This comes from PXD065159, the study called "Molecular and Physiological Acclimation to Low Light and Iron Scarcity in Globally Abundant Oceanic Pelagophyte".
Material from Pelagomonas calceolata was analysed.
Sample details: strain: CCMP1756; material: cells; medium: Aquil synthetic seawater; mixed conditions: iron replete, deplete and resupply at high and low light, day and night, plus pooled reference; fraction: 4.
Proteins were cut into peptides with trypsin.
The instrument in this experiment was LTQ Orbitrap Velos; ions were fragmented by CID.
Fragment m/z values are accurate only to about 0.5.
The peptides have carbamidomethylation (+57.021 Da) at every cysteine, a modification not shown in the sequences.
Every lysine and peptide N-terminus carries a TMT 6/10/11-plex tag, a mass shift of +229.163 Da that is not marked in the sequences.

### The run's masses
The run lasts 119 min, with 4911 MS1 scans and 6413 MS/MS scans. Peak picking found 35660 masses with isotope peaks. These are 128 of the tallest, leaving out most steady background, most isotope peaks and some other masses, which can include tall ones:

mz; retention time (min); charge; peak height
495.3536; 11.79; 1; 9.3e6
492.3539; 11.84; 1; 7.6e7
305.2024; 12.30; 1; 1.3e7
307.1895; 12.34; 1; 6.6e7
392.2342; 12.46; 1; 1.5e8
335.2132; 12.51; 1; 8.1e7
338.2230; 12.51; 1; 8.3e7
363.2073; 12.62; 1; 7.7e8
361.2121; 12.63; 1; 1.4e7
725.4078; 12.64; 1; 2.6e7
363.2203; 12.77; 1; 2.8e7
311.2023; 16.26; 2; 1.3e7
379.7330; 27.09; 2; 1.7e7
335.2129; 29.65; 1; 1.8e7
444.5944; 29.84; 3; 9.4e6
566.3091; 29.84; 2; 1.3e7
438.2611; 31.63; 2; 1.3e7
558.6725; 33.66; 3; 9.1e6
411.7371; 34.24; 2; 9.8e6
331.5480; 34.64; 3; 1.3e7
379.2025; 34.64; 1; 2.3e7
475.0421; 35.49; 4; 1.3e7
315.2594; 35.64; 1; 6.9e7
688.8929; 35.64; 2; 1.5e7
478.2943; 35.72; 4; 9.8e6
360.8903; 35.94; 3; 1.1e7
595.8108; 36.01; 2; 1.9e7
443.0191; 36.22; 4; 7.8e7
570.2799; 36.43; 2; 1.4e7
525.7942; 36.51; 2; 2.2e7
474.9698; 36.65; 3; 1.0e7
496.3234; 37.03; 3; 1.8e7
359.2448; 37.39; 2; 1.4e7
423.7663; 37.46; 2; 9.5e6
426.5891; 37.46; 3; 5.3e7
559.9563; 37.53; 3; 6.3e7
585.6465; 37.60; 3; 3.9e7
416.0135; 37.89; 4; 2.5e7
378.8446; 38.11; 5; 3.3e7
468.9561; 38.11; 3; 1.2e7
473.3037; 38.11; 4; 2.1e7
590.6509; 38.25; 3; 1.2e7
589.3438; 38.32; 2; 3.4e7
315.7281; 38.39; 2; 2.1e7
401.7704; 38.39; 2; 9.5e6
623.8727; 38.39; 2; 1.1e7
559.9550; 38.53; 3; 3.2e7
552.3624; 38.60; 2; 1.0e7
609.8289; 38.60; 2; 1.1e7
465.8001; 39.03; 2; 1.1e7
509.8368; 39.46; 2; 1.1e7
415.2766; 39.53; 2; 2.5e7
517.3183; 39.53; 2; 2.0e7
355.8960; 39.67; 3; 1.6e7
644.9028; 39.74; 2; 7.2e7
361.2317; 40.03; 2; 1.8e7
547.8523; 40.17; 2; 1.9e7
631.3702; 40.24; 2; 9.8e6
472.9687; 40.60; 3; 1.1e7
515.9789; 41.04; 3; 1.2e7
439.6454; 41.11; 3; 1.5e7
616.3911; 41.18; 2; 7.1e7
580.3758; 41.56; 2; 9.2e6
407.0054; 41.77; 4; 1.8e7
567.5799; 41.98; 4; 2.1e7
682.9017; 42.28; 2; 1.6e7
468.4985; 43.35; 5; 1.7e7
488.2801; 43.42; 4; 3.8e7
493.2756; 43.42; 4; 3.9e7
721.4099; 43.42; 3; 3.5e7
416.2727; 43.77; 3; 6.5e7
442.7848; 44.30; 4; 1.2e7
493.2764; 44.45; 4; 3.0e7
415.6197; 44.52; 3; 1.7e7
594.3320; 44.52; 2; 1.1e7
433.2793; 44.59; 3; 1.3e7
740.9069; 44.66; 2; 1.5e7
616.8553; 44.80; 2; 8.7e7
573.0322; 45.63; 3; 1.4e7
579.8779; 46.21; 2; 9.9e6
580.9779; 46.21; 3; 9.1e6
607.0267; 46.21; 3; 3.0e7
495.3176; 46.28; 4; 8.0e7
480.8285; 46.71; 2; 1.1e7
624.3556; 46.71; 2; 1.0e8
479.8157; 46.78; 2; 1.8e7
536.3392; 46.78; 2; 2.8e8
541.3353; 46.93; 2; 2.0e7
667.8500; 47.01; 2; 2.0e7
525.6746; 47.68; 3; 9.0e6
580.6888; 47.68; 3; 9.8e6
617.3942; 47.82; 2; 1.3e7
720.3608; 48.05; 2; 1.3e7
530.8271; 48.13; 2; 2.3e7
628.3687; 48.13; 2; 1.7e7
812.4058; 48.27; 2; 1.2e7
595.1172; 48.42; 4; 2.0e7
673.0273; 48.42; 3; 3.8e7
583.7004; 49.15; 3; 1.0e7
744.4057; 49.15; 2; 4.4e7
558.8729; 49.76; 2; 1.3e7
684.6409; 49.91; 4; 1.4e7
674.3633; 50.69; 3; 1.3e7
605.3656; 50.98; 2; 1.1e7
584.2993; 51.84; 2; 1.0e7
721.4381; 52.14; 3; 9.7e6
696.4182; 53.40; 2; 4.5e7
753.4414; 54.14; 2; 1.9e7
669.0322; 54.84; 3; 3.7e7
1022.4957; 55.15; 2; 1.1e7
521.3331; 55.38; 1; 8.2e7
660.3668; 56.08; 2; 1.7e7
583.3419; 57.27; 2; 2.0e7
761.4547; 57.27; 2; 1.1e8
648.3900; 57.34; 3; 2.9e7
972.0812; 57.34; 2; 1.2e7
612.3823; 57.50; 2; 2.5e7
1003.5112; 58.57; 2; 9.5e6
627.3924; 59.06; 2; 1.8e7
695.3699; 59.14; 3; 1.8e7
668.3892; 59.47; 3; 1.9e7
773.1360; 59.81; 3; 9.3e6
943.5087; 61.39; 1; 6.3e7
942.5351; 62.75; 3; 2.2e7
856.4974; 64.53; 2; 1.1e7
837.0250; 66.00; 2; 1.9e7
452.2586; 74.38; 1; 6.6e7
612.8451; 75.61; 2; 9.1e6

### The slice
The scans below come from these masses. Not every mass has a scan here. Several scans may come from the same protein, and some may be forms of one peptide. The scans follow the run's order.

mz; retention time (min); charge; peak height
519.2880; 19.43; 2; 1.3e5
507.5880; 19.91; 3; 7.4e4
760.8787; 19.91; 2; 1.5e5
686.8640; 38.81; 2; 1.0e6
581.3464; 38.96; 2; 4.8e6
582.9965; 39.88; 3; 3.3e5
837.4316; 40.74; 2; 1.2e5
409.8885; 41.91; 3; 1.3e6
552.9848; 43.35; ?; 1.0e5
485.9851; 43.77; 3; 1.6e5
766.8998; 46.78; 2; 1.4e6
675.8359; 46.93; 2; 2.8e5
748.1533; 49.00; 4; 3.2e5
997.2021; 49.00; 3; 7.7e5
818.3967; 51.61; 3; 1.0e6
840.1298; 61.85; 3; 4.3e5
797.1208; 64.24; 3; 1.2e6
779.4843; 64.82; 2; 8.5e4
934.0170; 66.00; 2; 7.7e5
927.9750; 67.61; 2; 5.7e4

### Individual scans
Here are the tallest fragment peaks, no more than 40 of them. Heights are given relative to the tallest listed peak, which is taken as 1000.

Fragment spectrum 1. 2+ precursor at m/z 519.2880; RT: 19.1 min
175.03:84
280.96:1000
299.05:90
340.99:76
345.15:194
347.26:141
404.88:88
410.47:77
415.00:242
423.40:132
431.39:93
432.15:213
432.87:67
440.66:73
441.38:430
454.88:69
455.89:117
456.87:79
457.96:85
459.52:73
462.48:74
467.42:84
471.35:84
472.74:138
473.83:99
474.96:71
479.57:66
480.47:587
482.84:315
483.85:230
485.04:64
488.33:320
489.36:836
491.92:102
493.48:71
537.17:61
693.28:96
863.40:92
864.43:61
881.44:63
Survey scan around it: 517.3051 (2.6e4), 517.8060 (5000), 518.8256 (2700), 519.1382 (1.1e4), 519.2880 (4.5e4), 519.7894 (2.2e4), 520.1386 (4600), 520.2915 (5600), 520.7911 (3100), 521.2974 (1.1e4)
Peak annotations: nothing assigned
Shortlist: no reliable match

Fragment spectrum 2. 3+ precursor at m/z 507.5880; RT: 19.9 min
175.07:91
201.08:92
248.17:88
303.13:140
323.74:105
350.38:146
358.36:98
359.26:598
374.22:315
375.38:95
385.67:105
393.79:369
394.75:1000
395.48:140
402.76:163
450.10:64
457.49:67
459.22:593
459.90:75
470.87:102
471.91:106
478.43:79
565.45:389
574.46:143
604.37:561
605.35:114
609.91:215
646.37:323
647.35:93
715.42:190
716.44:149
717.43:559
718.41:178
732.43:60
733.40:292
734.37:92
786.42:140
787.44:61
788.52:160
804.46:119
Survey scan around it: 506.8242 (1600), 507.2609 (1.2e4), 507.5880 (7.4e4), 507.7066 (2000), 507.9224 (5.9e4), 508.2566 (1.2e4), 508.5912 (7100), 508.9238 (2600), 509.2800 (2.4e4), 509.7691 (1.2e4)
Peak annotations: 175.07 is y1, 303.13 is y2, 350.38 is b7-H2O(2+), 359.26 is b7(2+), 374.22 is y3, 375.38 is y3 M+1, 393.79 is y7-H2O(2+), 394.75 is b8(2+), 402.76 is y7(2+), 459.22 is b9(2+), 565.45 is b11-H2O(2+), 574.46 is b11(2+), 604.37 is y5, 605.35 is y5 M+1, 609.91 is b12(2+), 646.37 is b6, 647.35 is b6 M+1, 715.42 is y6-H2O, 717.43 is b7, 718.41 is b7 M+1, 733.40 is y6, 734.37 is y6 M+1, 786.42 is y7-H2O, 788.52 is b8, 804.46 is y7
Shortlist:
  ASSGGGAAETEAQR (prob. 99%)
From: GRIP domain-containing protein (PCAL00307_LOCUS17633, A0A7S4A3B2)

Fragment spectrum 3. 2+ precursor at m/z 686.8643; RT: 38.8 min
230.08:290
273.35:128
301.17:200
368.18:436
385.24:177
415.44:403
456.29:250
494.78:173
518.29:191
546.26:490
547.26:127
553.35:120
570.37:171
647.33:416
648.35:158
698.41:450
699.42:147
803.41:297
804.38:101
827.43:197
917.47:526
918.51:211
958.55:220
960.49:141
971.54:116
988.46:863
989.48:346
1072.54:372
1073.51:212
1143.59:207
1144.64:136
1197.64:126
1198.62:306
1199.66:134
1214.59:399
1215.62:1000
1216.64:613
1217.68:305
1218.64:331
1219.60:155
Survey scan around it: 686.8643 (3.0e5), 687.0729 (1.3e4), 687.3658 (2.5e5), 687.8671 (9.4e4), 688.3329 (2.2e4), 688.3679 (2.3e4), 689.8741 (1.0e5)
Peak annotations: 273.35 is a1, 301.17 is b1, 385.24 is y3, 415.44 is b2, 456.29 is y4, 518.29 is a3, 546.26 is b3, 547.26 is b3 M+1, 553.35 is y5-NH3, 570.37 is y5, 647.33 is a4, 698.41 is y6, 699.42 is y6 M+1, 803.41 is b5, 804.38 is b5 M+1, 827.43 is y7, 917.47 is b6, 918.51 is b6 M+1, 958.55 is y8, 960.49 is a7, 971.54 is b7-NH3, 988.46 is b7, 989.48 is b7 M+1, 1072.54 is y9, 1073.51 is y9 M+1, 1198.62 is b9, 1199.66 is b9 M+1
Shortlist:
  ANMEQNAPLR (prob. 99%)
From: Coatomer subunit beta (PCAL00307_LOCUS8483, A0A7S4E6E8)

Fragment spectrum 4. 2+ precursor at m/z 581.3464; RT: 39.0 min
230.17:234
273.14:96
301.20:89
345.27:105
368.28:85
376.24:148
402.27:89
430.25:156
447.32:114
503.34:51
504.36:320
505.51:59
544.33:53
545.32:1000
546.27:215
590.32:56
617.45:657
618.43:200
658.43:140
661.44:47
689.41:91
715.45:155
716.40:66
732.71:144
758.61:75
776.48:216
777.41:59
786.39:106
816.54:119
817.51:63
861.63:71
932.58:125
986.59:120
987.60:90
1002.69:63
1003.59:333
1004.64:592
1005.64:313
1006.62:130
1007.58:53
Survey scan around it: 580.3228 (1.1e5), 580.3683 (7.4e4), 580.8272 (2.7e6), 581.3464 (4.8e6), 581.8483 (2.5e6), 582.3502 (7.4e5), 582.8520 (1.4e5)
Peak annotations: 273.14 is a1, 301.20 is b1, 376.24 is y1, 402.27 is a2, 430.25 is b2, 447.32 is y2, 504.36 is y3, 505.51 is y3 M+1, 545.32 is b3, 546.27 is b3 M+1, 617.45 is y4, 618.43 is y4 M+1, 658.43 is b4, 715.45 is b5, 716.40 is b5 M+1, 786.39 is b6, 861.63 is y6
Shortlist:
  AEDIGAK (prob. 99%)
From: Ankyrin repeat domain-containing protein (PECAL_3P12920, A0A8J2WJP0)

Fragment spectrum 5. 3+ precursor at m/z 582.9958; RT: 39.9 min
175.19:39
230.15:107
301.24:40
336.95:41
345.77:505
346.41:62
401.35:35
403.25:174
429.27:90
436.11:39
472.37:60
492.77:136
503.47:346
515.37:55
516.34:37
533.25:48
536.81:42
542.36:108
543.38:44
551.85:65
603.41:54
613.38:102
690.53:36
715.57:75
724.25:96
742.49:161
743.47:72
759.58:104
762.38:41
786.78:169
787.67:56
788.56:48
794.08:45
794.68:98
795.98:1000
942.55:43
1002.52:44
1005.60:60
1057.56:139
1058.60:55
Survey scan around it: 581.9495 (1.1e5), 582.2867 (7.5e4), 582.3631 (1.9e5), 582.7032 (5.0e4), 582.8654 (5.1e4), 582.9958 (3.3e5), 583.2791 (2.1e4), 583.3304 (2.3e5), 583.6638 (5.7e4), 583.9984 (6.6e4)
Peak annotations: 175.19 is y1, 301.24 is b1, 345.77 is y4(2+), 401.35 is a2, 403.25 is y5(2+), 429.27 is b2, 503.47 is y7(2+), 515.37 is y2-NH3, 542.36 is b3, 543.38 is b3 M+1, 613.38 is b4, 690.53 is y4, 724.25 is y11(2+), 742.49 is b5, 743.47 is b5 M+1, 786.78 is b11(2+), 942.55 is b7, 1005.60 is y7, 1057.56 is b8, 1058.60 is b8 M+1
Shortlist:
  AQLAEAEDSAKR (prob. 99%)
From: GRIP domain-containing protein (PCAL00307_LOCUS17633, A0A7S4A3B2)

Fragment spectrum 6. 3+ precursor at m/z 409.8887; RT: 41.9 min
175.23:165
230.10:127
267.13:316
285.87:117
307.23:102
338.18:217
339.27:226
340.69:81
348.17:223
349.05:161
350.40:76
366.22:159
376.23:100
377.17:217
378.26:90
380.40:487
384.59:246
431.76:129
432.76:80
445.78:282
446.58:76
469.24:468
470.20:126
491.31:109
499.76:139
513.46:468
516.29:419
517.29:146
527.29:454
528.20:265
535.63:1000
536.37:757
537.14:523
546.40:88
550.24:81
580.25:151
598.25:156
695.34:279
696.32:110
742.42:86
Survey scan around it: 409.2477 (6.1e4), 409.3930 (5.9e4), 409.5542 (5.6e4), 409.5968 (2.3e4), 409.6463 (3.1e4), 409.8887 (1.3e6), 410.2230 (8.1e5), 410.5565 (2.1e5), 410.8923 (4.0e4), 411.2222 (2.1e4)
Peak annotations: 175.23 is y1, 267.13 is b2(2+), 338.18 is y2, 339.27 is y5-H2O(2+), 348.17 is y5(2+), 377.17 is b1, 380.40 is b4(2+), 445.78 is b5(2+), 469.24 is y3, 470.20 is y3 M+1, 516.29 is b2-NH3, 517.29 is b2-NH3 M+1, 527.29 is b6(2+), 580.25 is y4-H2O, 598.25 is y4, 695.34 is y5, 696.32 is y5 M+1
Shortlist:
  FRPEMYR (prob. 99%)
From: phosphoglycerate dehydrogenase (PECAL_6P16330, A0A8J2WTA7)

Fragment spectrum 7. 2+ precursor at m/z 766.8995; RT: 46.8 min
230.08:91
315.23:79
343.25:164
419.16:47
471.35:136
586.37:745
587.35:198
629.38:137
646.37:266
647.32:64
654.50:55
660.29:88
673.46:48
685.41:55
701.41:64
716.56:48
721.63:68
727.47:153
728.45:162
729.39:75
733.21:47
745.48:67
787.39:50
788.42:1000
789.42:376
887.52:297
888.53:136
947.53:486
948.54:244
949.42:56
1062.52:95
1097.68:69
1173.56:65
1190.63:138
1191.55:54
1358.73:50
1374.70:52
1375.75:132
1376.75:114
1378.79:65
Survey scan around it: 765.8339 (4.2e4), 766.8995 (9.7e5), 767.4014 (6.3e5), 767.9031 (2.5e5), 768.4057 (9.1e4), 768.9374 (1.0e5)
Peak annotations: 343.25 is b1, 419.16 is y3-NH3, 471.35 is b2, 586.37 is b3, 587.35 is b3 M+1, 629.38 is y5-NH3, 646.37 is y5, 647.32 is y5 M+1, 673.46 is b4, 727.47 is y6-H2O, 728.45 is y6-NH3, 729.39 is y6-NH3 M+1, 745.48 is y6, 788.42 is b5, 789.42 is b5 M+1, 887.52 is b6, 888.53 is b6 M+1, 947.53 is y8, 948.54 is y8 M+1, 1062.52 is y9, 1097.68 is b8, 1173.56 is y10-NH3, 1190.63 is y10, 1191.55 is y10 M+1, 1358.73 is b10
Shortlist:
  IQDSDVPLTCR (prob. 99%)
From: phosphoglycerate dehydrogenase (PECAL_6P16330, A0A8J2WTA7)

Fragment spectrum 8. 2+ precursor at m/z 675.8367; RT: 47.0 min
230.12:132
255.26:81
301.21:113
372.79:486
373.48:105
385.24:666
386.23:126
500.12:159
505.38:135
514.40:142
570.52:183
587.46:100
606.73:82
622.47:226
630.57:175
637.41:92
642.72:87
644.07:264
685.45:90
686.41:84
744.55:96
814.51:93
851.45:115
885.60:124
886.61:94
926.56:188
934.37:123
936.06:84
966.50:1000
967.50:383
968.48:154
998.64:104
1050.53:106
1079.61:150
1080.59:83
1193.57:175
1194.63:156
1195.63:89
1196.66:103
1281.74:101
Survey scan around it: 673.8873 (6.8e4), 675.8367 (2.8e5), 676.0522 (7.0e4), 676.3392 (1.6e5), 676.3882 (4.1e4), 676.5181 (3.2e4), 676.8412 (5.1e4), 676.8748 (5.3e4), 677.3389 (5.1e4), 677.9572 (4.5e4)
Peak annotations: 255.26 is y2-NH3, 301.21 is b1, 385.24 is y3, 386.23 is y3 M+1, 505.38 is b3, 637.41 is a4, 686.41 is y6, 851.45 is b6, 966.50 is b7, 967.50 is b7 M+1, 1050.53 is y9, 1079.61 is b8, 1080.59 is b8 M+1
Shortlist:
  AGFCGEDLPR (prob. 99%)
From: Actin (PCAL00307_LOCUS999, A0A7S3ZJY5)

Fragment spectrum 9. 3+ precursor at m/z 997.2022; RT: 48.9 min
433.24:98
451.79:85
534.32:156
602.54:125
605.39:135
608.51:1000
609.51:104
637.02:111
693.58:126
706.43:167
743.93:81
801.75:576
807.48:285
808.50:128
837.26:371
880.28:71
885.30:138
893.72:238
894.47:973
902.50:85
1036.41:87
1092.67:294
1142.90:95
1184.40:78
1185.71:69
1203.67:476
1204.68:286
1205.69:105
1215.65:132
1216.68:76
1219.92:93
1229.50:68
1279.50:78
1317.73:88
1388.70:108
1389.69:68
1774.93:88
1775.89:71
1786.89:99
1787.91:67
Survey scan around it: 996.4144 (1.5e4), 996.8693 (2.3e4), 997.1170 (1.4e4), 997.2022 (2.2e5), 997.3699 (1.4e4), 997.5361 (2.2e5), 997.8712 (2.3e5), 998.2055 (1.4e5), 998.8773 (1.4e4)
Peak annotations: 433.24 is y2, 451.79 is b4(2+), 534.32 is y3, 602.54 is y10(2+), 605.39 is y4, 608.51 is b7(2+), 637.02 is b8(2+), 693.58 is b9(2+), 706.43 is y5, 743.93 is b10(2+) or y13-NH3(2+), 801.75 is b11(2+), 807.48 is y6, 808.50 is y6 M+1, 837.26 is b12(2+), 893.72 is b13(2+), 902.50 is b4, 1142.90 is b18(2+), 1185.71 is y10-H2O, 1203.67 is y10, 1204.68 is y10 M+1, 1215.65 is b7, 1216.68 is b7 M+1, 1219.92 is b20-H2O(2+) or b20-NH3(2+), 1279.50 is b21(2+), 1317.73 is y11, 1388.70 is y12, 1389.69 is y12 M+1, 1774.93 is y16, 1775.89 is y16 M+1, 1786.89 is b13, 1787.91 is b13 M+1
Shortlist:
  KGEEPTDGITDANPEGLTTATGK (prob. 99%)
From: Uncharacterized protein (PECAL_2P28370, A0A8J2WIC1)

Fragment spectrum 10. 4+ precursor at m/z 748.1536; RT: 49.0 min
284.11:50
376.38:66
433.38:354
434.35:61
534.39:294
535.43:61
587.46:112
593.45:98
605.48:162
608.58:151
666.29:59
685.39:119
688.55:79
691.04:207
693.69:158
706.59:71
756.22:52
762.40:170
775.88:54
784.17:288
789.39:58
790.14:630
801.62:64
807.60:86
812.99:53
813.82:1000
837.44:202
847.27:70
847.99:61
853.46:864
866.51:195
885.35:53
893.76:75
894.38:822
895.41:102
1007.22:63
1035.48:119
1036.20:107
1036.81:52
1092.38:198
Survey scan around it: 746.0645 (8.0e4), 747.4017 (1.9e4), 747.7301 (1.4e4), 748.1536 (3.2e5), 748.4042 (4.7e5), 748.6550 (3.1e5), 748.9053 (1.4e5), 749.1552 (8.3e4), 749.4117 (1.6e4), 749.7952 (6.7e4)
Same neutral mass as scan 9, at another charge and at about the same time. Recurring here: that scan's b7(2+), b9(2+), b11(2+), y2, y3, y4, y5 and y6.
Peak annotations: 376.38 is y1, 433.38 is y2, 434.35 is y2 M+1, 534.39 is y3, 535.43 is y3 M+1, 587.46 is b1, 605.48 is y4, 608.58 is b7(2+), 688.55 is y5-H2O, 693.69 is b9(2+), 706.59 is y5, 801.62 is b11(2+), 807.60 is y6, 894.38 is b13(2+), 1007.22 is b15(2+), 1035.48 is b16(2+) or y19-H2O(2+), 1092.38 is b17(2+)
Shortlist:
  KGEEPTDGITDANPEGLTTATGK (prob. 99%)
From: Uncharacterized protein (PECAL_2P28370, A0A8J2WIC1)

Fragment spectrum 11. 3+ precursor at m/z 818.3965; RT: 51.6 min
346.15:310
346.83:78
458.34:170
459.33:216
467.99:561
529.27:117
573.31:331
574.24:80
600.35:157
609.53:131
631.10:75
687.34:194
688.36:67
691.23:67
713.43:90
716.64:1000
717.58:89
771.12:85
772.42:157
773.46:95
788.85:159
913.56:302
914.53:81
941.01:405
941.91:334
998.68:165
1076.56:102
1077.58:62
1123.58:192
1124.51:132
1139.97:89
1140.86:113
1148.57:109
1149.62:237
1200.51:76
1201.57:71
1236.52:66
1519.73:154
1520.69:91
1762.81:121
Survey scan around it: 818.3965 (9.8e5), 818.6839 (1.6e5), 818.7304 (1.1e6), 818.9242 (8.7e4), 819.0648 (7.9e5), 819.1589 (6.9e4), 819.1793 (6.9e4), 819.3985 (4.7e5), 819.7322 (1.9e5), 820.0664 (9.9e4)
Peak annotations: 346.15 is y5(2+), 458.34 is b2, 467.99 is y7(2+), 573.31 is b3, 574.24 is b3 M+1, 600.35 is y10-H2O(2+), 609.53 is y10(2+), 687.34 is b5, 688.36 is b5 M+1, 691.23 is y5, 771.12 is y12(2+), 772.42 is a6, 913.56 is b7, 914.53 is b7 M+1, 941.01 is y16(2+), 998.68 is y17(2+), 1076.56 is b8, 1077.58 is b8 M+1, 1139.97 is b18(2+), 1200.51 is y10-NH3, 1201.57 is y10-NH3 M+1, 1236.52 is b9, 1519.73 is b12, 1520.69 is b12 M+1, 1762.81 is b14
Shortlist:
  LDDGGLIYCPADQDTCVRR (prob. 99%)
From: CobW C-terminal domain-containing protein (PECAL_1P26510, A0A8J2WUK8)

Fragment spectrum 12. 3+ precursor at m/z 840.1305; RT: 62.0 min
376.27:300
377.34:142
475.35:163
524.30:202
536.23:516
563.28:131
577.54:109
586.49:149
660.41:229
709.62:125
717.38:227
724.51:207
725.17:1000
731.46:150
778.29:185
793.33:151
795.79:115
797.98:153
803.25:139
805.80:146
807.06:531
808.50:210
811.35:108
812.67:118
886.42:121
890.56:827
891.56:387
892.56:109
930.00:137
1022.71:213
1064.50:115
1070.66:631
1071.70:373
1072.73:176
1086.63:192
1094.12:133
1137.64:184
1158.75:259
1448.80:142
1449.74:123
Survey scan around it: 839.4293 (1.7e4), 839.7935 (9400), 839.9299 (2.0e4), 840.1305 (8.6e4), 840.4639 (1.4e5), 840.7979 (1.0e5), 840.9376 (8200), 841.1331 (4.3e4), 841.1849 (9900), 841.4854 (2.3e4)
Peak annotations: 376.27 is y1, 475.35 is y2, 536.23 is y9(2+), 577.54 is y10-H2O(2+), 586.49 is y10(2+), 660.41 is y4, 717.38 is y12(2+), 725.17 is b11(2+), 731.46 is y5, 890.56 is b6, 891.56 is b6 M+1, 930.00 is b16(2+), 1022.71 is b18(2+), 1070.66 is y9, 1086.63 is b8, 1448.80 is b11, 1449.74 is b11 M+1
Shortlist:
  M(+15.99)TELGIPVFNTPGANANAVK (prob. 90%)
From: phosphoglycerate dehydrogenase (PECAL_6P16330, A0A8J2WTA7)

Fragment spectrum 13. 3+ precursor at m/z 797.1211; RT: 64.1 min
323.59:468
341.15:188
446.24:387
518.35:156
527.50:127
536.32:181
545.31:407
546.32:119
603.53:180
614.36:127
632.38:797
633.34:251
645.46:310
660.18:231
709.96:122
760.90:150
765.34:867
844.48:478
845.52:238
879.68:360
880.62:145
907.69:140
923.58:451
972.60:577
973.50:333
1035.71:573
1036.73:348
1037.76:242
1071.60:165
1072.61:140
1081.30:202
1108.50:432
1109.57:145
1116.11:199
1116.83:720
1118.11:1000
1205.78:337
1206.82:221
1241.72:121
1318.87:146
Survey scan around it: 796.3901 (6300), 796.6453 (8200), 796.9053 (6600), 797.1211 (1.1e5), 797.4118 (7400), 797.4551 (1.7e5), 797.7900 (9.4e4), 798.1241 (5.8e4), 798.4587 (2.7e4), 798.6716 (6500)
Peak annotations: 446.24 is b2, 518.35 is y7(2+), 536.32 is b8(2+), 545.31 is b3, 546.32 is b3 M+1, 603.53 is y9(2+), 614.36 is b4-H2O, 632.38 is b4, 633.34 is b4 M+1, 645.46 is y3, 660.18 is y10(2+), 844.48 is b6, 845.52 is b6 M+1, 879.68 is y14(2+), 907.69 is y5, 972.60 is y16(2+) or b7, 1035.71 is y7, 1036.73 is y7 M+1, 1071.60 is b8, 1072.61 is b8 M+1, 1108.50 is b17(2+), 1205.78 is y9, 1206.82 is y9 M+1, 1241.72 is b10, 1318.87 is y10
Shortlist:
  SEVSPDQVLGIGAFDLKR (prob. 99%)
From: CobW C-terminal domain-containing protein (PECAL_1P26510, A0A8J2WUK8)

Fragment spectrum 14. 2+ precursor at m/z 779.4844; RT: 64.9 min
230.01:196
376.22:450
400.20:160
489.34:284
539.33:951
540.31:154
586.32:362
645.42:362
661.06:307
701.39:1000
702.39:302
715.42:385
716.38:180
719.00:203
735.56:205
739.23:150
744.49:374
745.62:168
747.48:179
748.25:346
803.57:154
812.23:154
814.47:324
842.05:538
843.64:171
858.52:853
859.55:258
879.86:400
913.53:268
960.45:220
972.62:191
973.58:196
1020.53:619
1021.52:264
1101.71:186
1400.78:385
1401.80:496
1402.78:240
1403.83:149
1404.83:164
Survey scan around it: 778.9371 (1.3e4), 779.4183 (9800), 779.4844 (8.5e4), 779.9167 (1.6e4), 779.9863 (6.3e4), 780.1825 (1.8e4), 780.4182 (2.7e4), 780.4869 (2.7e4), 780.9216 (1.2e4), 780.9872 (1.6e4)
Peak annotations: 376.22 is y1, 489.34 is y2, 586.32 is b3, 645.42 is y4, 715.42 is b4, 716.38 is b4 M+1, 744.49 is y5, 745.62 is y5 M+1, 814.47 is b5, 843.64 is y6, 913.53 is b6, 972.62 is y7, 1101.71 is y8
Shortlist:
  NIEEVVGVLK (prob. 99%)
From: Coatomer subunit beta (PCAL00307_LOCUS8483, A0A7S4E6E8)

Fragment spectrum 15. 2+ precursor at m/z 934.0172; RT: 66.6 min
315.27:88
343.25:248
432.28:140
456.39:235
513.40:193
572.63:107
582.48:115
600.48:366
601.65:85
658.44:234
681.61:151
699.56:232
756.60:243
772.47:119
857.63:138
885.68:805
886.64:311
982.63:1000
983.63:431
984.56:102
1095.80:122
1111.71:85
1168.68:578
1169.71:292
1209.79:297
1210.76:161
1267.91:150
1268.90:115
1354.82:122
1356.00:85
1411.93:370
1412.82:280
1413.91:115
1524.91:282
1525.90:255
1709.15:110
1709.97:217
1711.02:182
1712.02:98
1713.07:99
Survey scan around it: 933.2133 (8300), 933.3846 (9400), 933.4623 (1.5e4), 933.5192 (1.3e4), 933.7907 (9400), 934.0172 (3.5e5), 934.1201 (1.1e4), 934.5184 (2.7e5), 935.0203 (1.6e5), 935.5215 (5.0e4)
Peak annotations: 315.27 is a1, 343.25 is y2-H2O or b1, 432.28 is y3, 456.39 is b2, 513.40 is b3, 572.63 is a4, 582.48 is b4-H2O, 600.48 is b4, 601.65 is b4 M+1, 658.44 is y5, 681.61 is b5-H2O, 699.56 is b5, 756.60 is b6, 772.47 is y6, 857.63 is a7, 885.68 is y7 or b7, 982.63 is y8, 983.63 is y8 M+1, 1095.80 is b9, 1111.71 is y9, 1168.68 is y10, 1169.71 is y10 M+1, 1209.79 is b10, 1210.76 is b10 M+1, 1267.91 is y11, 1268.90 is y11 M+1, 1354.82 is y12, 1356.00 is y12 M+1, 1411.93 is y13, 1412.82 is y13 M+1, 1524.91 is y14, 1525.90 is y14 M+1
Shortlist:
  LLGSVGEPINPEAWR (prob. 99%)
From: acetate--CoA ligase (PCAL00307_LOCUS4790, A0A7S4E436)

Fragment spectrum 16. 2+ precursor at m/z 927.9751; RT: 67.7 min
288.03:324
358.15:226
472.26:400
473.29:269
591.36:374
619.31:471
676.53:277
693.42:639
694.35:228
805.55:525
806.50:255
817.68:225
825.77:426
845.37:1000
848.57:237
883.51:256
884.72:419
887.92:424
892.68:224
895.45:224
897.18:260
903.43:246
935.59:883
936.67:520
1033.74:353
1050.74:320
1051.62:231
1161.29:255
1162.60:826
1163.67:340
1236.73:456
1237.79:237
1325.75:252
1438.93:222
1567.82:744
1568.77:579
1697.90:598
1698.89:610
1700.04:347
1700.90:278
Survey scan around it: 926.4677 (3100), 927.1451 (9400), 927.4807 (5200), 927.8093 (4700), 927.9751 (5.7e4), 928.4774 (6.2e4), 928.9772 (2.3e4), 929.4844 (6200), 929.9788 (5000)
Peak annotations: 288.03 is y2, 358.15 is b2, 472.26 is b3, 591.36 is a4, 619.31 is b4, 676.53 is b5, 693.42 is y5, 694.35 is y5 M+1, 805.55 is b6, 806.50 is b6 M+1, 903.43 is b7-NH3, 935.59 is y7, 936.67 is y7 M+1, 1033.74 is b8, 1050.74 is y8, 1051.62 is y8 M+1, 1162.60 is b9, 1163.67 is b9 M+1, 1236.73 is y10, 1237.79 is y10 M+1, 1325.75 is b10, 1438.93 is b11, 1567.82 is b12
Shortlist:
  GANFGEDLEYLEIR (prob. 99%)
From: Strictosidine synthase conserved region domain-containing protein (PECAL_2P17070, A0A8J2WWI6)

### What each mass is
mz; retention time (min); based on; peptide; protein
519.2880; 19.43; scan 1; not assigned; -
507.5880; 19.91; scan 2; ASSGGGAAETEAQR; GRIP domain-containing protein (A0A7S4A3B2)
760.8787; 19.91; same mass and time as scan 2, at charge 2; ASSGGGAAETEAQR; GRIP domain-containing protein (A0A7S4A3B2)
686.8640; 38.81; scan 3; ANMEQNAPLR; Coatomer subunit beta (A0A7S4E6E8)
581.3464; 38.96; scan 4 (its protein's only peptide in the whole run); AEDIGAK; Ankyrin repeat domain-containing protein (A0A8J2WJP0) (rests on one peptide)
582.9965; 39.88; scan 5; AQLAEAEDSAKR; GRIP domain-containing protein (A0A7S4A3B2)
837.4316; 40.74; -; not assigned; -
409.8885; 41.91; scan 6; FRPEMYR; phosphoglycerate dehydrogenase (A0A8J2WTA7)
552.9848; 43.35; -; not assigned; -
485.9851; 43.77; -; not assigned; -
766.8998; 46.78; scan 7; IQDSDVPLTCR; phosphoglycerate dehydrogenase (A0A8J2WTA7)
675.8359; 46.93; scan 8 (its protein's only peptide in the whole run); AGFCGEDLPR; Actin (A0A7S3ZJY5) (rests on one peptide)
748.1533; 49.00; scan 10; KGEEPTDGITDANPEGLTTATGK; Uncharacterized protein (A0A8J2WIC1)
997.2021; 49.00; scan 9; KGEEPTDGITDANPEGLTTATGK; Uncharacterized protein (A0A8J2WIC1)
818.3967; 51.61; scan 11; LDDGGLIYCPADQDTCVRR; CobW C-terminal domain-containing protein (A0A8J2WUK8)
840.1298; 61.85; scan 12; M(+15.99)TELGIPVFNTPGANANAVK; phosphoglycerate dehydrogenase (A0A8J2WTA7)
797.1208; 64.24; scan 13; SEVSPDQVLGIGAFDLKR; CobW C-terminal domain-containing protein (A0A8J2WUK8)
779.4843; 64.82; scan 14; NIEEVVGVLK; Coatomer subunit beta (A0A7S4E6E8)
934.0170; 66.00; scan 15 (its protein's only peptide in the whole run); LLGSVGEPINPEAWR; acetate--CoA ligase (A0A7S4E436) (rests on one peptide)
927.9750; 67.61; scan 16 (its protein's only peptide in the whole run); GANFGEDLEYLEIR; Strictosidine synthase conserved region domain-containing protein (A0A8J2WWI6) (rests on one peptide)

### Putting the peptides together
- Scans 2 and 5: 2 peptides of GRIP domain-containing protein (PCAL00307_LOCUS17633, A0A7S4A3B2). These scans cover residues 651-664 and 801-812 of its 1053 residues.
- Scans 3 and 14: 2 peptides of Coatomer subunit beta (PCAL00307_LOCUS8483, A0A7S4E6E8). These scans cover residues 350-359 and 420-429 of its 957 residues.
- Scans 6, 7 and 12: 3 peptides of phosphoglycerate dehydrogenase (PECAL_6P16330, A0A8J2WTA7). These scans cover residues 37-43, 64-74 and 91-110 of its 461 residues.
- Scans 11 and 13: 2 peptides of CobW C-terminal domain-containing protein (PECAL_1P26510, A0A8J2WUK8). These scans cover residues 216-233 and 404-422 of its 432 residues.